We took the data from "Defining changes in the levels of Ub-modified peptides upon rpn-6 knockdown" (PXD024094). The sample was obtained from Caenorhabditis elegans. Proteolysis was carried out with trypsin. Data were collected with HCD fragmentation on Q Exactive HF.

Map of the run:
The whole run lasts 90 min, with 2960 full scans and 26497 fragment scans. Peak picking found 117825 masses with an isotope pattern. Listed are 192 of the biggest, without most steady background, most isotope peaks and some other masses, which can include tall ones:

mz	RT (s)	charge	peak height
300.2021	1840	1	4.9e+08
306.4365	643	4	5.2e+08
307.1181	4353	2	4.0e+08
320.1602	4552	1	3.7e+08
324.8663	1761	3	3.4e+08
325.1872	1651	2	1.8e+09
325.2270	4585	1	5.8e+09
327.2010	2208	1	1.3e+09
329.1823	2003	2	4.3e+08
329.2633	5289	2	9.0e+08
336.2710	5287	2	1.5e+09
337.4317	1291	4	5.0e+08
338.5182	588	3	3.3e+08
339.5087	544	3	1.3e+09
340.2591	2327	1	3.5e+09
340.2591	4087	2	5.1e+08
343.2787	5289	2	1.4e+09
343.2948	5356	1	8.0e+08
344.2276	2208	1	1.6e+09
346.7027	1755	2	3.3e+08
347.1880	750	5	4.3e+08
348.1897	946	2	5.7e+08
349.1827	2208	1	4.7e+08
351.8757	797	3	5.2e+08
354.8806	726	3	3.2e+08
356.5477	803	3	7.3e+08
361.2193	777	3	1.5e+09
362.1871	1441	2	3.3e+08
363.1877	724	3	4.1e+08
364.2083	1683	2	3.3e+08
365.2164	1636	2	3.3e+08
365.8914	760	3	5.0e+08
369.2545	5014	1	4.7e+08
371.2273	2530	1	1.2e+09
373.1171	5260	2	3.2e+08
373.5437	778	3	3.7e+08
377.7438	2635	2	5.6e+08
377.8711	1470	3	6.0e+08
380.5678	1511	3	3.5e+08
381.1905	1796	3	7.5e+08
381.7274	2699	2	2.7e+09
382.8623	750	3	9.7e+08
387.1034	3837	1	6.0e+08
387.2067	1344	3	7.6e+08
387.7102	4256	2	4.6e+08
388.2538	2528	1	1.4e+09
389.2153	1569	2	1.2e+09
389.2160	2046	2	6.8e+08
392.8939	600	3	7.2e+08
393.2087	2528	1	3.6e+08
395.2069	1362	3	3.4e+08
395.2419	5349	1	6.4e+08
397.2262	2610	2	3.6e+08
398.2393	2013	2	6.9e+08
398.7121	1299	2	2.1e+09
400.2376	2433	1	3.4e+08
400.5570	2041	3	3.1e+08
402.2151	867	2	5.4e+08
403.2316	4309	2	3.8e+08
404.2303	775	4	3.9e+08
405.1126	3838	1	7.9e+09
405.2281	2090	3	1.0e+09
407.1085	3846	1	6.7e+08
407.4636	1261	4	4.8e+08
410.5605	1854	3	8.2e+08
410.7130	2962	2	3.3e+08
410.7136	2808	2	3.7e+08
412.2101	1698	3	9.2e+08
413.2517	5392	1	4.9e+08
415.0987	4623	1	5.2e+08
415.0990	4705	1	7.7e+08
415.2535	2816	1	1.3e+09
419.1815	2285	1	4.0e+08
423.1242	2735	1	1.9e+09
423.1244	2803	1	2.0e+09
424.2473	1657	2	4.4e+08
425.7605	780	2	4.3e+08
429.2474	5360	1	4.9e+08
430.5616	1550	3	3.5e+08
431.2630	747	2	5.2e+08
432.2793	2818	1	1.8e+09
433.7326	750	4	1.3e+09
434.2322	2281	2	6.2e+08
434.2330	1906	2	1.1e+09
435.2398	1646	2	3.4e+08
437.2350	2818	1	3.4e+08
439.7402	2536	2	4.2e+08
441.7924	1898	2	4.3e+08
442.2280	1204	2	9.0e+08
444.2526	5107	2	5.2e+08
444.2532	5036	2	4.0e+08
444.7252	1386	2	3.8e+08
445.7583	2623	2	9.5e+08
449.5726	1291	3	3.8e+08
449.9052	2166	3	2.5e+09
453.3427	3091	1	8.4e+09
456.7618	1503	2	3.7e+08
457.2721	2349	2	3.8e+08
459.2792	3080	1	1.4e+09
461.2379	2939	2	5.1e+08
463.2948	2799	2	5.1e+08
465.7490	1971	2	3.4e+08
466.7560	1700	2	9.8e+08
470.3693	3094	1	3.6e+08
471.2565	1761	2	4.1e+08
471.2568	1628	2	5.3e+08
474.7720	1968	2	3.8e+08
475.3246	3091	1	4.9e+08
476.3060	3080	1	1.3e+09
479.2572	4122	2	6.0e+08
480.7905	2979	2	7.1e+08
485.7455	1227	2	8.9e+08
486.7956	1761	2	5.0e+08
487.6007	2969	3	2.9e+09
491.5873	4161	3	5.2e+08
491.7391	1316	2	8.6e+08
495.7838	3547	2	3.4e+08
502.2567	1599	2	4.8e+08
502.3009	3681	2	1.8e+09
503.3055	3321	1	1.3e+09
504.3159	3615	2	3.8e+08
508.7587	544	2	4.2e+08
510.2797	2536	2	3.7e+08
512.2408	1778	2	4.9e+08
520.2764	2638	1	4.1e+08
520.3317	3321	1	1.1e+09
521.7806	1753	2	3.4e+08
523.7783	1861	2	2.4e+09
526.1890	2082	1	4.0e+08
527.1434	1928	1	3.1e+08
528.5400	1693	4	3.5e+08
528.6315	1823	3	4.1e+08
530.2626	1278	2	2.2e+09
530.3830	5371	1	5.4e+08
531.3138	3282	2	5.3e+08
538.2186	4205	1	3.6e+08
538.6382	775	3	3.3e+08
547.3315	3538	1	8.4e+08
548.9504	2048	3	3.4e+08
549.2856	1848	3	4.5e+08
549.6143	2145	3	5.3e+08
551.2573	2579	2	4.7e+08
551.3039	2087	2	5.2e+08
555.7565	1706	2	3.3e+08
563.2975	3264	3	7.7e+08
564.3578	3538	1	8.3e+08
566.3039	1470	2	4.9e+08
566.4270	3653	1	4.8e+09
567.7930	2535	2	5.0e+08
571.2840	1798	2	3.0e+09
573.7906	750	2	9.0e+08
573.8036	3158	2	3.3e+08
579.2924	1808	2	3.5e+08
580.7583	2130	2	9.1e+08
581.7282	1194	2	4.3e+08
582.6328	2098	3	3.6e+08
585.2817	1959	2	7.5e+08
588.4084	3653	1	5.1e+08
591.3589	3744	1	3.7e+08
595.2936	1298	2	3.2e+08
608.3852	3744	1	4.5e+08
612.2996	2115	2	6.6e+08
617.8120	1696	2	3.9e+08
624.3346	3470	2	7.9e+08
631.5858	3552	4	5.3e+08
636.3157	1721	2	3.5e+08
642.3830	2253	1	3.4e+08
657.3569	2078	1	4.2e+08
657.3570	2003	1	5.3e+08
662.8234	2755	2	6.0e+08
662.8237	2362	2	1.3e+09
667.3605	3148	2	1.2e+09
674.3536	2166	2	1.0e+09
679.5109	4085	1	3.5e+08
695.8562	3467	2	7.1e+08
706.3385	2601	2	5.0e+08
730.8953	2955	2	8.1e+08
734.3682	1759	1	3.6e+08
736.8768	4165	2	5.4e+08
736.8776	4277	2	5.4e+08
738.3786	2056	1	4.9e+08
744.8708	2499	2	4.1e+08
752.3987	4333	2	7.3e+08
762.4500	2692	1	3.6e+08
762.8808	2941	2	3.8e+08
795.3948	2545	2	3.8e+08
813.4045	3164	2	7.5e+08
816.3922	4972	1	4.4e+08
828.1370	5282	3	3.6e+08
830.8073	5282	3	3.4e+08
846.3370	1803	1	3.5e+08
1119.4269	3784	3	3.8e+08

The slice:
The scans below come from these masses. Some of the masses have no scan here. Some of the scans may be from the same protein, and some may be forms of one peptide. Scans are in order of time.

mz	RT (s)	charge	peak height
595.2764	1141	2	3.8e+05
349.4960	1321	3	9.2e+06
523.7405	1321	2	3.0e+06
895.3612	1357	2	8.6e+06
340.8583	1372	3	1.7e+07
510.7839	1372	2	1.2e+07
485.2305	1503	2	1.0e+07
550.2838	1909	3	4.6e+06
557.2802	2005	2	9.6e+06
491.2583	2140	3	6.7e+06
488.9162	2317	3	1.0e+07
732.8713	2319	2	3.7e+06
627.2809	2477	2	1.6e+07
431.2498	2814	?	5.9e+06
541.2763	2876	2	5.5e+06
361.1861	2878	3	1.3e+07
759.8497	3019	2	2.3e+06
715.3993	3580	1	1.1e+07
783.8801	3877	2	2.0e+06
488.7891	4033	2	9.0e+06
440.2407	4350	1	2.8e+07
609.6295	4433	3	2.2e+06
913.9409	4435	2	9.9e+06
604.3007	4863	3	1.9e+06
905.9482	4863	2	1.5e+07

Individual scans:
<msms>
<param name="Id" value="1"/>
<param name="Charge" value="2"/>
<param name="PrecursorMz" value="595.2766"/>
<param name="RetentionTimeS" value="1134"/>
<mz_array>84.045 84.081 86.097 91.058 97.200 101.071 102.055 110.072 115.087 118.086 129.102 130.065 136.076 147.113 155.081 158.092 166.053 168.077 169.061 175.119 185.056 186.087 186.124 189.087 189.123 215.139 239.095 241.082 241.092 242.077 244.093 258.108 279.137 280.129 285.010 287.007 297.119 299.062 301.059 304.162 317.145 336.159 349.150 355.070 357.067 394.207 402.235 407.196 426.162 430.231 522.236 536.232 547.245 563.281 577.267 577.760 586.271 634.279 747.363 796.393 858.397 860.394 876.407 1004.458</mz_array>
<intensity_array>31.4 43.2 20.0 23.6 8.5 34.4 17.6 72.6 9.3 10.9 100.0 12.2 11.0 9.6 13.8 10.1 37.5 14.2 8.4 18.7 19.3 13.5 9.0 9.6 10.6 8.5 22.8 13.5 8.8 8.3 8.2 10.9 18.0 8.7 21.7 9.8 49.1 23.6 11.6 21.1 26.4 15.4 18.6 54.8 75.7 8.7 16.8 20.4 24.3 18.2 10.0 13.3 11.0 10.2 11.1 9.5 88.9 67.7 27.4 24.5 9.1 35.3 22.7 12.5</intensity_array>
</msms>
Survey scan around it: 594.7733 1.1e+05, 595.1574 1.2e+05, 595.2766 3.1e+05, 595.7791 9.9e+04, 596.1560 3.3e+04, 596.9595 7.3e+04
Peak assignments: 586.27: precursor-H2O²⁺; 634.28: y5; 297.12: b3-NH3; 101.07: a1; 84.05: immonium E-H2O; 747.36: y6; 426.16: b4-NH3; 876.41: y7; 304.16: y2; 86.10: immonium L/I; 175.12: y1; 102.06: immonium E; 168.08: b2-H2O; 186.09: b2; 1004.46: y8; 547.25: y4; 158.09: a2; 522.24: y9-H2O²⁺; 858.40: y7-H2O; 169.06: b2-NH3
First choice: QGQELSNEER
Assignment confidence: 0.99

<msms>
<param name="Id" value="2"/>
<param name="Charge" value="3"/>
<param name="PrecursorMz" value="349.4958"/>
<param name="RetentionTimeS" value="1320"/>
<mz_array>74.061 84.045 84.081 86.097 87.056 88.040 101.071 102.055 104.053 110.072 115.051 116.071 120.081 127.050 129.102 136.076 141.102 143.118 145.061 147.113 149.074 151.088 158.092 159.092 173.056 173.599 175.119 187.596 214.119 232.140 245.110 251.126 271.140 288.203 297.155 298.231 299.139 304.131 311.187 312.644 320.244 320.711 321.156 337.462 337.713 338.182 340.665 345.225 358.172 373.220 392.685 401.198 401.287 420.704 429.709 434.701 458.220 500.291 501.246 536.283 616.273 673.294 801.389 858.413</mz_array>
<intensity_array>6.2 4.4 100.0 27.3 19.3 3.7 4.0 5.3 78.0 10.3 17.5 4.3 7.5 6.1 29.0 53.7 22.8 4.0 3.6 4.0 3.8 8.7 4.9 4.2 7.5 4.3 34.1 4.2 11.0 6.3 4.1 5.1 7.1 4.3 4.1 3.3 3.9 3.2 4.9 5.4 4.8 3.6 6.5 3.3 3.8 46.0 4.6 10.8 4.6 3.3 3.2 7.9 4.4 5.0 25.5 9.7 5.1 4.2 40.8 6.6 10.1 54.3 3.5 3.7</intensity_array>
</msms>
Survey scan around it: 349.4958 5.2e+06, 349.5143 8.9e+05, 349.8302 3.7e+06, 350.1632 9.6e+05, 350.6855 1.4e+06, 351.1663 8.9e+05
Peak assignments: 104.05: immonium M; 673.29: y5; 136.08: immonium Y; 338.18: y2; 501.25: y3; 175.12: y1; 616.27: y4; 173.06: GD internal; 321.16: y2-NH3; 458.22: y6²⁺; 251.13: y3²⁺; 158.09: y1-NH3; 187.60: b2²⁺; 88.04: immonium D; 145.06: GD-CO internal
First choice: MK[GG]GDYYR
Assignment confidence: 0.99

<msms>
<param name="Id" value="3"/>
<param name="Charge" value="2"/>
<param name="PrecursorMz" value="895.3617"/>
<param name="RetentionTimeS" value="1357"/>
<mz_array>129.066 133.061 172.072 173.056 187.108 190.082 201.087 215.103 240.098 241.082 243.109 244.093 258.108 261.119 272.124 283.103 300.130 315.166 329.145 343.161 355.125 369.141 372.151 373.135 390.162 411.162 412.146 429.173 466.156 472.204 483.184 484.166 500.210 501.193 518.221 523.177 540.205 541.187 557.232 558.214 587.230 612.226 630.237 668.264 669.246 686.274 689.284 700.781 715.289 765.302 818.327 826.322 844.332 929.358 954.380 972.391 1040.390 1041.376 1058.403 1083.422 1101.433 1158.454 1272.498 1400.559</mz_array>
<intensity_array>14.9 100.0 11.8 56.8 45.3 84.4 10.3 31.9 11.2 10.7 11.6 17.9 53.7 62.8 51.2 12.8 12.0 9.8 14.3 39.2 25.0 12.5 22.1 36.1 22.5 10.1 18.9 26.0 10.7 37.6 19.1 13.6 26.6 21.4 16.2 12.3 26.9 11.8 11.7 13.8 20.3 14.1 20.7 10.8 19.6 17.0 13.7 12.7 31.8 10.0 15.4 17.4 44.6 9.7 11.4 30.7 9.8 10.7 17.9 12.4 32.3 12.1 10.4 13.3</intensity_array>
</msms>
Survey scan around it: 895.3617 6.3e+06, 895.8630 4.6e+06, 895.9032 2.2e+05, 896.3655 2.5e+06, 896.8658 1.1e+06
Peak assignments: 133.06: y1; 190.08: y2; 261.12: y3; 173.06: y2-NH3; 258.11: QE internal; 272.12: b3; 187.11: a2; 844.33: b8; 343.16: b4; 472.20: b5; 373.14: y4-NH3; 1101.43: b10; 215.10: b2; 715.29: b7; 972.39: b9; 500.21: y5-H2O; 429.17: QEGN internal; 390.16: y4; 372.15: y4-H2O; 501.19: y5-NH3; 587.23: b6; 244.09: y3-NH3; 1058.40: y10-NH3; 826.32: b8-H2O; 518.22: y5; 818.33: y8; 129.07: GA internal; 329.15: QEA internal; 689.28: y7; 1400.56: b13; 1083.42: b10-H2O; 1158.45: b11; 300.13: GNQ internal; 172.07: y2-H2O; 243.11: y3-H2O; 954.38: b9-H2O; 240.10: QE-H2O internal; 1272.50: b12; 201.09: AE internal; 315.17: a4; 929.36: y9-NH3
First choice: DVGAEDQEQEGNQEAGN
Assignment confidence: 0.99

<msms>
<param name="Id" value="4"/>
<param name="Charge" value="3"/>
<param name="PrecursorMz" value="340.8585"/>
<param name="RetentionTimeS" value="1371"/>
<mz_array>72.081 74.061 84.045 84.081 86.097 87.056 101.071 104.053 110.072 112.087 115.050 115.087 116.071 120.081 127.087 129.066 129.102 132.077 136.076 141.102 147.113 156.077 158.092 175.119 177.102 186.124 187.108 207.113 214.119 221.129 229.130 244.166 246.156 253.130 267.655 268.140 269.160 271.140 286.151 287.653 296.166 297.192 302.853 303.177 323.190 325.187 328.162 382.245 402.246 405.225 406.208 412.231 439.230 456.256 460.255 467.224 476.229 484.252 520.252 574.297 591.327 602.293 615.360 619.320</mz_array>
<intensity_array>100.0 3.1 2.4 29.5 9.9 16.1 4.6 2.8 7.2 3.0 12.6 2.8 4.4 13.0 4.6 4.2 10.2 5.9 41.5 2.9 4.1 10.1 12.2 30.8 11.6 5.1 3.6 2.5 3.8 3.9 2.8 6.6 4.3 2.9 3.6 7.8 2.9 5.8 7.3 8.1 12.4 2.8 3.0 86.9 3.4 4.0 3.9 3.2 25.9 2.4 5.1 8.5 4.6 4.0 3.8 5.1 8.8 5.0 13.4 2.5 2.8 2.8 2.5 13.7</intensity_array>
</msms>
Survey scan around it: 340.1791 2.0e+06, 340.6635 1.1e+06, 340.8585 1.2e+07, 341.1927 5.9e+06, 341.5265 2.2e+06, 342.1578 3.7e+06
Peak assignments: 72.08: immonium V; 303.18: y3; 136.08: immonium Y; 175.12: y1; 402.25: y4; 87.06: immonium N; 619.32: b4; 520.25: b3; 158.09: y1-NH3; 286.15: y3-NH3; 186.12: NV-CO internal; 406.21: b2; 101.07: GA-CO internal; 246.16: y2; 129.07: GA internal; 456.26: K[GG]NV internal; 214.12: NV internal; 112.09: immonium R-NH3; 229.13: y2-NH3; 591.33: a4; 602.29: b4-NH3; 615.36: y6
First choice: YK[GG]NVVGAR
Assignment confidence: 0.99

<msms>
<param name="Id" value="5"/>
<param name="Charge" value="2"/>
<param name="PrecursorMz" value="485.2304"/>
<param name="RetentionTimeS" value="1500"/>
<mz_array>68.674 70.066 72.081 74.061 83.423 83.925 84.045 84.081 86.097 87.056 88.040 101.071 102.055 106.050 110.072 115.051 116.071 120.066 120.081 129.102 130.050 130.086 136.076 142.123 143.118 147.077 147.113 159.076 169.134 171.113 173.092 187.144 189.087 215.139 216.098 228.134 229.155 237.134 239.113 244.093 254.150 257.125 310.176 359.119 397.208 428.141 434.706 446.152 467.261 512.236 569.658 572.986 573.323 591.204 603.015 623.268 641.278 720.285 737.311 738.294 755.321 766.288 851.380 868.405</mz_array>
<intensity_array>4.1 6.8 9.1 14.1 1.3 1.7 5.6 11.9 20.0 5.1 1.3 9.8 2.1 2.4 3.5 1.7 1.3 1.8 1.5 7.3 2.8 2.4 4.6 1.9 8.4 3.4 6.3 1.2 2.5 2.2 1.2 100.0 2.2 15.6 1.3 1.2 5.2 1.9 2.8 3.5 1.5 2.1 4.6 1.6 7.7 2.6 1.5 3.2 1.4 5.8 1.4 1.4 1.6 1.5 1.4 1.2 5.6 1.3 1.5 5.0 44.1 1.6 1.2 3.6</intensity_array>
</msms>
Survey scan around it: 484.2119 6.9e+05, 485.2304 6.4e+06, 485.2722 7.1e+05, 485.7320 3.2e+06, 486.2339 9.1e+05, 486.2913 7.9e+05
Peak assignments: 187.14: a2; 755.32: y6; 86.10: immonium L/I; 215.14: b2; 74.06: a1; 84.08: immonium K-NH3; 397.21: y3; 129.10: y1-H2O; 147.11: y1; 512.24: y4; 84.05: immonium E-H2O; 641.28: y5; 87.06: immonium N; 738.29: y6-NH3; 136.08: immonium Y; 310.18: y2; 868.41: y7; 244.09: NE internal; 446.15: NEDS internal; 130.09: y1-NH3; 102.06: immonium E; 359.12: NED internal; 737.31: y6-H2O; 434.71: y7²⁺; 88.04: immonium D; 216.10: NE-CO internal; 623.27: y5-H2O; 228.13: LN internal; 851.38: y7-NH3
First choice: TLNEDSYK
Assignment confidence: 0.99

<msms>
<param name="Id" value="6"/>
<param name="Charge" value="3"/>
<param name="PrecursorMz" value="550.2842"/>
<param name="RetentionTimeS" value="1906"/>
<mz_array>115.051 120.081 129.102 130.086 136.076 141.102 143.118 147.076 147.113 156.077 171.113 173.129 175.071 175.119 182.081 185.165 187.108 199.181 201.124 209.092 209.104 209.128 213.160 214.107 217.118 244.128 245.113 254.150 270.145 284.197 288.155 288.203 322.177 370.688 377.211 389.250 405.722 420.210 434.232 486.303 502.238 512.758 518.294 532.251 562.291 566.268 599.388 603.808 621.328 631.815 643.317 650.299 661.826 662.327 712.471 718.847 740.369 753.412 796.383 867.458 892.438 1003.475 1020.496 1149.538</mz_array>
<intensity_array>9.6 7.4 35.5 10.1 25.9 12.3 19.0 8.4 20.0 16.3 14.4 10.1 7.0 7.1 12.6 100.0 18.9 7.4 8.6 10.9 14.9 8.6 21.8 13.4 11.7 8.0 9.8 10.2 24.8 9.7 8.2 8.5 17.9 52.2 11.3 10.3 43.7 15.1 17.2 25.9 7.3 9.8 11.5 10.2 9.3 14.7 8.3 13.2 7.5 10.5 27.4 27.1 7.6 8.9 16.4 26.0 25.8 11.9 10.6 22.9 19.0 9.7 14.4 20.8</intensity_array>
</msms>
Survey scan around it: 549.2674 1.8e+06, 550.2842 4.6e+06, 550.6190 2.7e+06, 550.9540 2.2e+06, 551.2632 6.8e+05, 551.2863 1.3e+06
Peak assignments: 185.17: a2; 129.10: y1-H2O; 650.30: y6; 718.85: y12²⁺; 270.15: ISS-H2O internal; 213.16: b2; 1149.54: y9; 147.11: y1; 892.44: y7; 420.21: y4; 566.27: y9-H2O²⁺; 1020.50: y8; 631.82: y10²⁺; 130.09: y1-NH3; 1003.48: y8-NH3; 288.16: ISS internal; 502.24: y8-NH3²⁺
First choice: VISSIEQK[GG]TEGSEK
Assignment confidence: 0.99

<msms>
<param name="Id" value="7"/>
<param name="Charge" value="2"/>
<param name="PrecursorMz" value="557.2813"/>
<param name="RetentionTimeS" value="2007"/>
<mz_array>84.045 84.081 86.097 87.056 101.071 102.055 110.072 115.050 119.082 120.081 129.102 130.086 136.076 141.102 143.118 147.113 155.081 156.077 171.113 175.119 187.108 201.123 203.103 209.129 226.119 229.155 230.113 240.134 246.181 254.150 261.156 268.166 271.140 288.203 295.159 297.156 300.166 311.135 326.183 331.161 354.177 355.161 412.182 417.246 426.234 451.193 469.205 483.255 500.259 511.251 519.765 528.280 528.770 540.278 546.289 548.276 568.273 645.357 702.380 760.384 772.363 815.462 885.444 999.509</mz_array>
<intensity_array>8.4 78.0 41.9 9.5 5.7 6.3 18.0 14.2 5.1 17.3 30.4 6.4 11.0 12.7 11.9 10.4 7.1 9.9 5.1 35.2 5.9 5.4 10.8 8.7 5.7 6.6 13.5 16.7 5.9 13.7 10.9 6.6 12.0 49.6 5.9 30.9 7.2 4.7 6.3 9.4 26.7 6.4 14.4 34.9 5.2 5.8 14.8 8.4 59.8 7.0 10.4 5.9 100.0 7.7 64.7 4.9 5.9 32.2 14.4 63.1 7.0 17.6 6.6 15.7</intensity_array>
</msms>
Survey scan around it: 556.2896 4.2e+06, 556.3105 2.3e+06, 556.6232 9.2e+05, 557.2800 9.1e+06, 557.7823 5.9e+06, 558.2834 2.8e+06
Peak assignments: 546.29: y4; 760.38: y6; 288.20: y2; 86.10: immonium L/I; 175.12: y1; 417.25: y3; 645.36: y5; 354.18: b2; 469.21: b3; 84.05: a1; 540.28: a4; 326.18: a2; 102.06: immonium E; 568.27: b4; 528.28: y4-H2O; 451.19: b3-H2O; 101.07: immonium Q; 548.28: precursor-H2O²⁺
First choice: [Gln->pyro-Glu]-QK[GG]DVEEIR
Assignment confidence: 0.95

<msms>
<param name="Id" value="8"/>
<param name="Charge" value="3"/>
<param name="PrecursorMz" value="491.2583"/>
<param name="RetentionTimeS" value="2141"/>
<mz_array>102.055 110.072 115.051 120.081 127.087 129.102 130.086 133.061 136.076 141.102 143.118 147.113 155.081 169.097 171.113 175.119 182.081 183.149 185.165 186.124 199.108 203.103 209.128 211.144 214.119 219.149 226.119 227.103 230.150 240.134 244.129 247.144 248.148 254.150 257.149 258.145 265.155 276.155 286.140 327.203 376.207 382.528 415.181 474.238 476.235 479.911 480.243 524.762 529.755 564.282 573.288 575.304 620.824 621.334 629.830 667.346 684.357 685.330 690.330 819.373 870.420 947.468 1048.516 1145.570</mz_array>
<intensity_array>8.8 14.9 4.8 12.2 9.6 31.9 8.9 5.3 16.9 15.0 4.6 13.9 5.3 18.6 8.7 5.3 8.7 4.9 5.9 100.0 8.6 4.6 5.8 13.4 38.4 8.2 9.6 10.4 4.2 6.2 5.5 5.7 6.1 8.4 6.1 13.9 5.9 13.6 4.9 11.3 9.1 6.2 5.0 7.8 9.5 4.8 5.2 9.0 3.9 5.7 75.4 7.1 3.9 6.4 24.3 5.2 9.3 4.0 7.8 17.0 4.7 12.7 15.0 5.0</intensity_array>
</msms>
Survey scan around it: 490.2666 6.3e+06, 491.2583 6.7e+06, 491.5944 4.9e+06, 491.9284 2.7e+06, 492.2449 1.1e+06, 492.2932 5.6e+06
Peak assignments: 186.12: a2; 573.29: y10²⁺; 214.12: b2; 129.10: y1-H2O; 629.83: y11²⁺; 819.37: y7; 1048.52: y9; 147.11: y1; 258.15: y2-H2O; 276.16: y2; 211.14: LP internal; 947.47: y8; 327.20: b3; 476.24: y4; 524.76: y9²⁺; 130.09: y1-NH3; 102.06: immonium E; 171.11: VA internal; 199.11: PT internal; 474.24: y8²⁺; 690.33: y6; 575.30: y5; 382.53: y10³⁺; 564.28: y10-H2O²⁺; 1145.57: y10; 415.18: EDVA internal; 286.14: DVA internal; 183.15: LP-CO internal; 203.10: y3²⁺; 143.12: VA-CO internal; 230.15: TK internal; 620.82: y11-H2O²⁺
First choice: NVLPTKEDVAEEK
Assignment confidence: 0.99

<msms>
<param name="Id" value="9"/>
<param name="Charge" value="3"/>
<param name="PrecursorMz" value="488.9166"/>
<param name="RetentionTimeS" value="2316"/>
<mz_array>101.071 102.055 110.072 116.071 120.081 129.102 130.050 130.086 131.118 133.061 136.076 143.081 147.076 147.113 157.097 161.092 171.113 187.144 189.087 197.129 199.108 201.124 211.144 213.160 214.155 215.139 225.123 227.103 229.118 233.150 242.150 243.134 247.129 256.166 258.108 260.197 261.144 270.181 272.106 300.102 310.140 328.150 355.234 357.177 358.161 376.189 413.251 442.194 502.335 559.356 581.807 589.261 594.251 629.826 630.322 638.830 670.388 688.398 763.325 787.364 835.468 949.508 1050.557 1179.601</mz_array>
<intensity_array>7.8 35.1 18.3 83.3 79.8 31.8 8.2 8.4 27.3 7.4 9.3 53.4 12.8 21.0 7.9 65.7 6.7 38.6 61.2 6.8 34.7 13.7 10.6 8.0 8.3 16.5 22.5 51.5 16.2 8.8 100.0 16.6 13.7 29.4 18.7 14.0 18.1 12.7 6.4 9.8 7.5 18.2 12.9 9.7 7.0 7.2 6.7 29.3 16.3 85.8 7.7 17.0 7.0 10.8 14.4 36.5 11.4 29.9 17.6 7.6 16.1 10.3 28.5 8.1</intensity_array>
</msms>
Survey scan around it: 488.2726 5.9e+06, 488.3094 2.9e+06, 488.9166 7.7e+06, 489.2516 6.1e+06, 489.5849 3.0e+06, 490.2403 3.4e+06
Peak assignments: 559.36: y4; 120.08: immonium F; 161.09: a2; 189.09: b2; 638.83: y10²⁺; 102.06: immonium E; 129.10: y1-H2O; 688.40: y5; 442.19: PETN internal; 1050.56: y8; 147.11: y1; 328.15: TPE internal; 589.26: PETNF internal; 502.34: y3; 835.47: y6; 630.32: y10-NH3²⁺; 260.20: y2; 670.39: y5-H2O; 629.83: y10-H2O²⁺; 949.51: y7; 130.09: y1-NH3; 1179.60: y9; 310.14: TPE-H2O internal; 413.25: GK[GG]I internal
First choice: STPETNFEGK[GG]IK
Assignment confidence: 0.99

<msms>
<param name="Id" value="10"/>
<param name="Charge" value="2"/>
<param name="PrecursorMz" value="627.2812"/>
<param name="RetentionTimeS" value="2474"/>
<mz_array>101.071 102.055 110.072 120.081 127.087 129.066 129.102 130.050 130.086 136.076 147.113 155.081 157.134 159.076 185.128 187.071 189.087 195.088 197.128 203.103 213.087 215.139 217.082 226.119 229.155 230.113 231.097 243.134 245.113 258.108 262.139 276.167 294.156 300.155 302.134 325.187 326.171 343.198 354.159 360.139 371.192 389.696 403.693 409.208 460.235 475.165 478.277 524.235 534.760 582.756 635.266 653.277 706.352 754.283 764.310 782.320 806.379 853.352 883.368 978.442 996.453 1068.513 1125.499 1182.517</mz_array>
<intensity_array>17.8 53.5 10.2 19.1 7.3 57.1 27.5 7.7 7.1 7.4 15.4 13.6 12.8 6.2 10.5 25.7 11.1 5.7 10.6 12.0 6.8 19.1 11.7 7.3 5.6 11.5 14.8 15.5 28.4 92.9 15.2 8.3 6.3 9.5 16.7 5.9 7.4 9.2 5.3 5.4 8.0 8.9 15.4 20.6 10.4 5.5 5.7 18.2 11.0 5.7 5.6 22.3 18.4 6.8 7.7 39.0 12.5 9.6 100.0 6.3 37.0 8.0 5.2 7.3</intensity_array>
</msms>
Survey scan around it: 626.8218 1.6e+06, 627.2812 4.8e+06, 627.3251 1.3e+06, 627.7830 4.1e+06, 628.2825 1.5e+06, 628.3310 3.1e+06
Peak assignments: 883.37: y7; 258.11: b3; 129.07: b2; 102.06: immonium E; 782.32: y6; 996.45: y8; 245.11: y2-NH3; 129.10: y1-H2O; 187.07: GE internal; 653.28: y5; 409.21: y3; 120.08: immonium F; 215.14: LT internal; 524.24: y4; 101.07: a2; 243.13: EL internal; 147.11: y1; 262.14: y2; 231.10: TE internal; 203.10: TE-CO internal; 230.11: a3; 197.13: LT-H2O internal; 300.16: GEL internal; 343.20: a4; 371.19: b4; 764.31: y6-H2O; 1182.52: y10; 130.09: y1-NH3; 213.09: TE-H2O internal; 978.44: y8-H2O; 159.08: GE-CO internal; 582.76: y10-H2O²⁺; 635.27: y5-H2O; 475.17: TEED internal; 360.14: TEE internal; 1125.50: y9
First choice: AGELTEEDFDK
Assignment confidence: 0.99

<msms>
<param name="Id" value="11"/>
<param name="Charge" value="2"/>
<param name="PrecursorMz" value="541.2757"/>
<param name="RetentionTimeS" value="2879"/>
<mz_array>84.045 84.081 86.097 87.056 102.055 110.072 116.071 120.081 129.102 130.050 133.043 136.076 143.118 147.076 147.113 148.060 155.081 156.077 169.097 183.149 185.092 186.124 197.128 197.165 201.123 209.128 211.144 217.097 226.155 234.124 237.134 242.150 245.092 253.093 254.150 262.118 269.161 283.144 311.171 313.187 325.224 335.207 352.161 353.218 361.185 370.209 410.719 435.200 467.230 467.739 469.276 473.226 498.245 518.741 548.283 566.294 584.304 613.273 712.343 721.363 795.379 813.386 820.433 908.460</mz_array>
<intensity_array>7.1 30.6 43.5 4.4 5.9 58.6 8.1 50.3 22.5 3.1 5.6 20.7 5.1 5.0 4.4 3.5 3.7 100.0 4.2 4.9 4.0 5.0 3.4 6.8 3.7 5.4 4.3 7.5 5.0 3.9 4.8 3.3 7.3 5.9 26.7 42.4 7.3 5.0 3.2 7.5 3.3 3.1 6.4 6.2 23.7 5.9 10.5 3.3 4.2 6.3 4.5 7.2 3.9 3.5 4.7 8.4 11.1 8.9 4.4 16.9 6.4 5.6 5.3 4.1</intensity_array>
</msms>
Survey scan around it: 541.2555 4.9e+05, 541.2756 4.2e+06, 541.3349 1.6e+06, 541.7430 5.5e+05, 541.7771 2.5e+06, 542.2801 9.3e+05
Peak assignments: 156.08: y1; 110.07: immonium H; 120.08: immonium F; 86.10: immonium L/I; 262.12: b2; 361.19: b3; 721.36: y6; 584.30: y5; 410.72: y7²⁺; 613.27: b5; 566.29: y5-H2O; 269.16: y2; 245.09: b2-NH3; 795.38: b7-H2O; 352.16: VHD internal; 467.74: y8²⁺; 370.21: y3; 253.09: HD internal; 813.39: b7; 820.43: y7; 237.13: VH internal; 469.28: y4; 87.06: immonium N; 712.34: b6; 908.46: b8-H2O; 498.25: b4; 234.12: a2; 201.12: VT internal
First choice: FNVHDVTLH
Assignment confidence: 0.99

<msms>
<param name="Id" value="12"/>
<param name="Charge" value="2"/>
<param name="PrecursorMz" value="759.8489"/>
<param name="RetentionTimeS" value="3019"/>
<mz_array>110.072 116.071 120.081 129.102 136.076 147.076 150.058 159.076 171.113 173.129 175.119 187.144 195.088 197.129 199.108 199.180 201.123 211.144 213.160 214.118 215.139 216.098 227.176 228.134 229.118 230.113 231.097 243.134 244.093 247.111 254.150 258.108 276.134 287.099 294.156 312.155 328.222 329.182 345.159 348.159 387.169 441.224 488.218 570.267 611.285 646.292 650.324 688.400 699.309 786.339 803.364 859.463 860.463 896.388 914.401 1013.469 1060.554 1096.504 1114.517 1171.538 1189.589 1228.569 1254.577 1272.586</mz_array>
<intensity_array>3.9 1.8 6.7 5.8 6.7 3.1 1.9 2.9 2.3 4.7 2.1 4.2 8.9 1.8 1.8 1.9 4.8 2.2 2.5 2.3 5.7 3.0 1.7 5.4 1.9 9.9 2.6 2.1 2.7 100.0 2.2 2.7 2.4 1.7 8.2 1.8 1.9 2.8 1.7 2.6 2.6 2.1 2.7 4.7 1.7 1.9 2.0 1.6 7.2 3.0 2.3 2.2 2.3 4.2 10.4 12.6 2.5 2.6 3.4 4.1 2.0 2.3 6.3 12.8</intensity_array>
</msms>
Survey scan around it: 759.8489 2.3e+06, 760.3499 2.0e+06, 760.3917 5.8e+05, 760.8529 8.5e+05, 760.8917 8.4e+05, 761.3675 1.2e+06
Peak assignments: 247.11: y2; 1272.59: b12; 1013.47: b9; 914.40: b8; 195.09: b2; 294.16: b3; 699.31: b6; 120.08: immonium F; 1254.58: b12-H2O; 228.13: QV internal; 201.12: VT internal; 570.27: b5; 173.13: VT-CO internal; 896.39: b8-H2O; 1171.54: b11; 110.07: immonium H; 1114.52: b10; 216.10: SQ internal; 786.34: b7; 159.08: TG internal; 329.18: QVT internal; 488.22: y5-H2O; 348.16: y3; 387.17: y4-H2O; 1096.50: b10-H2O; 803.36: y8-NH3; 171.11: TP-CO internal; 441.22: b4; 150.06: y1; 199.11: TP internal
First choice: GHVFEESQVTGTPM
Assignment confidence: 0.99

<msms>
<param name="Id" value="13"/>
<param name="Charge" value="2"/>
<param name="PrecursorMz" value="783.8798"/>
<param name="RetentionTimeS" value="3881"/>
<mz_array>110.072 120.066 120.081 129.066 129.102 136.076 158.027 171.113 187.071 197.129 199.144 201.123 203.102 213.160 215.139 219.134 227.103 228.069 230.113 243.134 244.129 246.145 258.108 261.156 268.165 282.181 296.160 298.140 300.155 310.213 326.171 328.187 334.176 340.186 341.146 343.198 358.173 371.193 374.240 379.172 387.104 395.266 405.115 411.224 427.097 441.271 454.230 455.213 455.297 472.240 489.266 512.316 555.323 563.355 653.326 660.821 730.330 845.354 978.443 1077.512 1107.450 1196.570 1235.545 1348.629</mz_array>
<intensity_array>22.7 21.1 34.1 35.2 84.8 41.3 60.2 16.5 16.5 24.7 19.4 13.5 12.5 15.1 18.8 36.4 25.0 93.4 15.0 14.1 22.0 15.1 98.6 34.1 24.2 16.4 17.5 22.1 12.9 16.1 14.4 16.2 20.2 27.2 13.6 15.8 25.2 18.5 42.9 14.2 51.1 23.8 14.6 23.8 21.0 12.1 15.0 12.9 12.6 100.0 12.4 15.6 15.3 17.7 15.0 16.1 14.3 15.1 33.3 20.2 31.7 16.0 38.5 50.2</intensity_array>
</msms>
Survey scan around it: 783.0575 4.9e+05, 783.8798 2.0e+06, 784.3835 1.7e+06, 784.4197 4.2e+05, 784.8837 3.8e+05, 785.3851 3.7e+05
Against scan 10, this peptide measures about 313.20 Da heavier. The peaks in common include scan 10's b2, b3 and b4. Moved by the same mass: scan 10's y7 to 1196.57 (y10 here).
Peak assignments: 472.24: b5; 258.11: b3; 1348.63: b12; 1235.55: b11; 219.13: y2; 129.07: b2; 120.08: immonium F; 1107.45: b10; 120.07: y1; 1077.51: y9-H2O; 371.19: b4; 1196.57: y10; 343.20: a4; 845.35: b8; 230.11: a3; 454.23: b5-H2O; 730.33: b7; 201.12: y2-H2O; 300.16: GEL internal
First choice: AGELTEEDFDKIVT
Assignment confidence: 0.99

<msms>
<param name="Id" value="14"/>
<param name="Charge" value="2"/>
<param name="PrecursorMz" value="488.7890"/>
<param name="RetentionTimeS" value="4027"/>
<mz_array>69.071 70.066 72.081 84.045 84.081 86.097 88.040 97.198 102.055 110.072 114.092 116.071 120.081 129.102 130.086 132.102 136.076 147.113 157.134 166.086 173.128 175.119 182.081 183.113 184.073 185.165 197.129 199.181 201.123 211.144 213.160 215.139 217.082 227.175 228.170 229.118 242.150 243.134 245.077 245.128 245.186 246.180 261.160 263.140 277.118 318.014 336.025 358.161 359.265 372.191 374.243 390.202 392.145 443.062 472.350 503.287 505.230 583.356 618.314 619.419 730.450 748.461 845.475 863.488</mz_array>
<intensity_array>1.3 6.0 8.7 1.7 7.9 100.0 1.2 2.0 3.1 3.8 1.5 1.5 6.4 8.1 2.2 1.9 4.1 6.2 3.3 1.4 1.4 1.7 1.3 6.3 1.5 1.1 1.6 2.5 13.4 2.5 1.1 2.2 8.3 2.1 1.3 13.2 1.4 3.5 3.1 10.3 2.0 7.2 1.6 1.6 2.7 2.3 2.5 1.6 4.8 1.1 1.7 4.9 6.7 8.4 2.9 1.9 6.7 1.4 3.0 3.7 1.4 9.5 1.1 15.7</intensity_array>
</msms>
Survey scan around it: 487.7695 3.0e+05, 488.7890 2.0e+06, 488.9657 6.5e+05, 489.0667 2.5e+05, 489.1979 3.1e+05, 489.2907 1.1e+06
Peak assignments: 86.10: immonium L/I; 863.49: y7; 201.12: a2; 229.12: b2; 748.46: y6; 72.08: immonium V; 217.08: DE-CO internal; 129.10: y1-H2O; 84.08: immonium K-NH3; 246.18: y2; 505.23: b4; 392.15: DEF internal; 120.08: immonium F; 147.11: y1; 390.20: EFL internal; 359.27: y3; 619.42: y5; 245.08: DE internal; 102.06: immonium E; 618.31: b5; 472.35: y4; 277.12: EF internal; 199.18: LI-CO internal; 130.09: y1-NH3; 227.18: LI internal; 503.29: EFLI internal; 374.24: FLI internal; 84.05: immonium E-H2O; 261.16: FL internal; 358.16: b3; 730.45: y6-H2O; 228.17: y2-H2O; 88.04: immonium D; 372.19: EFL-H2O internal; 185.17: IV-CO internal; 845.48: y7-H2O; 213.16: IV internal
First choice: LDEFLIVK
Assignment confidence: 0.99

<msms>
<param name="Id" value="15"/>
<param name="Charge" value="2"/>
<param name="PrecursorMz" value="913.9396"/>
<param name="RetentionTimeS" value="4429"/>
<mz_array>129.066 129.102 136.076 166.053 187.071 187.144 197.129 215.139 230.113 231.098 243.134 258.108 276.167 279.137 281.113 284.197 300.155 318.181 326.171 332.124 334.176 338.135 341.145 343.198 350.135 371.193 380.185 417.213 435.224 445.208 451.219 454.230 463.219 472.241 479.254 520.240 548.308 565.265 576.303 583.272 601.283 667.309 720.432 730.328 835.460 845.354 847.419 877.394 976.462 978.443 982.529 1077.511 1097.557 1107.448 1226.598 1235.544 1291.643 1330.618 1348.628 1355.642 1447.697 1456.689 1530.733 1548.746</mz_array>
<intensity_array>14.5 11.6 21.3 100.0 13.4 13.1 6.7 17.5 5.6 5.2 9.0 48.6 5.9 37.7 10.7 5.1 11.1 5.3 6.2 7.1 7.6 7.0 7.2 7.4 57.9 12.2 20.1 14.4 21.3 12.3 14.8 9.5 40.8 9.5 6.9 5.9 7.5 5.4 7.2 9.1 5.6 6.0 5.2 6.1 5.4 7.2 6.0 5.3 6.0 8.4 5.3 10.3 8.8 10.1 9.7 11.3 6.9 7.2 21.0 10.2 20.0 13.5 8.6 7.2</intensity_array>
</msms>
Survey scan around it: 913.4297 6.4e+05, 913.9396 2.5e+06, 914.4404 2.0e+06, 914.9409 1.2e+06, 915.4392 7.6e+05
Against scan 13, the neutral mass is about 260.12 Da heavier. Recurring here: scan 13's b3, b4, b5, b7, b8, b10, b11 and b12. Moved by the same mass: scan 13's y1 to 380.19 (y3 here), y2 to 479.25 (y4 here), y10 to 1456.69 (y12 here).
Peak assignments: 166.05: y1; 258.11: b3; 279.14: y2; 1348.63: b12; 380.19: y3; 1447.70: b13; 215.14: y2-CH4SO; 129.07: b2; 1456.69: y12; 187.07: GE internal; 371.19: b4; 1235.54: b11; 300.16: GEL internal; 1355.64: y11; 1107.45: b10; 1226.60: y10; 454.23: b5-H2O; 472.24: b5; 583.27: b6-H2O; 243.13: EL internal; 1097.56: y9; 1530.73: b14-H2O; 343.20: a4; 845.35: b8; 1548.75: b14; 1330.62: b12-H2O; 1291.64: y11-CH4SO; 479.25: y4; 730.33: b7; 230.11: a3; 601.28: b6; 835.46: y7; 982.53: y8; 231.10: TE internal; 720.43: y6
First choice: AGELTEEDFDKIVTIM[Oxidation]
Assignment confidence: 0.99

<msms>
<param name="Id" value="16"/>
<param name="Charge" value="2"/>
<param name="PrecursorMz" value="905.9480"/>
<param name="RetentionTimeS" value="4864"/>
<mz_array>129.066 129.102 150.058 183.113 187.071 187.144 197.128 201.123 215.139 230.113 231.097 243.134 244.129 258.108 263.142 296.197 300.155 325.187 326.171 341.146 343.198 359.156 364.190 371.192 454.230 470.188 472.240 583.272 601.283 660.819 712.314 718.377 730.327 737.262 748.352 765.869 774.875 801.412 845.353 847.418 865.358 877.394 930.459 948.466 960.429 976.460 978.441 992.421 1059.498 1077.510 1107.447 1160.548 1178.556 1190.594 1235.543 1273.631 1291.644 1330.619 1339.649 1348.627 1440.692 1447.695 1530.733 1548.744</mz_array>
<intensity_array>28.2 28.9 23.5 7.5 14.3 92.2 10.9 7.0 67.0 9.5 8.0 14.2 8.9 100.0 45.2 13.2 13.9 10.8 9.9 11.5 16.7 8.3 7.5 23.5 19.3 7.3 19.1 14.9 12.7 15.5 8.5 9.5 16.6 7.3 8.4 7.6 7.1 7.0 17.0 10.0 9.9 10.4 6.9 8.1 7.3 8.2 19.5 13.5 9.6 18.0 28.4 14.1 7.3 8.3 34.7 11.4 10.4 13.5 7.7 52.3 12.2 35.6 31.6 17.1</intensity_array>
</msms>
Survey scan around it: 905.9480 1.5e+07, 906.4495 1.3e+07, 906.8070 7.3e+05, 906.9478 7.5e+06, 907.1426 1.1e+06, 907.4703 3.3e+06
Against scan 15, the neutral mass is about 15.98 Da lighter. Recurring here: that scan's b6, b7, b8, b10, b11, b12, b13 and b14. Shifted by that mass: that scan's y11 to 1339.65, y12 to 1440.69.
Peak assignments: 258.11: b3; 187.14: LT-CO internal; 215.14: LT internal; 1348.63: b12; 263.14: y2; 1447.70: b13; 1235.54: b11; 1530.73: b14-H2O; 1107.45: b10; 129.07: b2; 150.06: y1; 371.19: b4; 454.23: b5-H2O; 472.24: b5; 1548.74: b14; 845.35: b8; 343.20: a4; 730.33: b7; 583.27: b6-H2O; 187.07: GE internal; 243.13: EL internal; 300.16: GEL internal; 1330.62: b12-H2O; 992.42: b9; 601.28: b6; 1440.69: y12; 197.13: LT-H2O internal; 230.11: a3; 244.13: DK internal; 712.31: b7-H2O; 231.10: TE internal; 1339.65: y11; 765.87: b14-H2O²⁺; 183.11: VT-H2O internal; 364.19: y3; 774.88: b14²⁺; 201.12: VT internal
First choice: AGELTEEDFDKIVTIM
Assignment confidence: 0.90

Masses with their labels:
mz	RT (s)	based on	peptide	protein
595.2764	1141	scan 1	QGQELSNEER	par-5
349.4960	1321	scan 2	MK[GG]GDYYR	par-5 (or a close relative)
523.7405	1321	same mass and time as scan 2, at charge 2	MK[GG]GDYYR	par-5 (or a close relative)
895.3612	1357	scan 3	DVGAEDQEQEGNQEAGN	par-5
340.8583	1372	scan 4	YK[GG]NVVGAR	par-5 (or a close relative)
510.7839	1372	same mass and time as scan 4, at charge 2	YK[GG]NVVGAR	par-5 (or a close relative)
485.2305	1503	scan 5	TLNEDSYK	par-5 (or a close relative)
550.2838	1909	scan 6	VISSIEQK[GG]TEGSEK	par-5 (or a close relative)
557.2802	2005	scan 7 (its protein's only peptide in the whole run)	[Gln->pyro-Glu]-QK[GG]DVEEIR	lgg-2 (rests on one peptide)
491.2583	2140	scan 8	NVLPTKEDVAEEK	tth-1
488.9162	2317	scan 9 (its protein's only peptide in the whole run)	STPETNFEGK[GG]IK	C53D6.7 (rests on one peptide)
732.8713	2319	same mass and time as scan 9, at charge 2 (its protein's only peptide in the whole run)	STPETNFEGK[GG]IK	C53D6.7 (rests on one peptide)
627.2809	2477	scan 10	AGELTEEDFDK	rps-18
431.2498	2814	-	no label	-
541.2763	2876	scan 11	FNVHDVTLH	eef-2
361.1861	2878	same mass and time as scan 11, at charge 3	FNVHDVTLH	eef-2
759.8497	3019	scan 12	GHVFEESQVTGTPM	eef-2
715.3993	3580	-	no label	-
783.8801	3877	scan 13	AGELTEEDFDKIVT	rps-18
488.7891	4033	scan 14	LDEFLIVK	par-5
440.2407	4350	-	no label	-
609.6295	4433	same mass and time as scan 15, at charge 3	AGELTEEDFDKIVTIM[Oxidation]	rps-18
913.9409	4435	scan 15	AGELTEEDFDKIVTIM[Oxidation]	rps-18
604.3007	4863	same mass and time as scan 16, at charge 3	AGELTEEDFDKIVTIM	rps-18
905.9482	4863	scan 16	AGELTEEDFDKIVTIM	rps-18

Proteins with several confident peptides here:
- Scans 1, 2, 3, 4, 5, 6 and 14: 7 peptides of 14-3-3-like protein 1 (par-5, P41932). These scans cover residues 34-43, 50-57, 63-76, 103-110, 123-129, 206-213 and 232-248 of its 248 residues. 4 of the peptides could also come from a close relative.
- Scans 10, 13, 15 and 16: 3 peptides of Small ribosomal subunit protein uS13 (rps-18, O18240). These scans cover residues 56-71 of its 154 residues.
- Scans 11 and 12: 2 peptides of Elongation factor 2 (eef-2, P29691). These scans cover residues 696-704 and 762-775 of its 852 residues.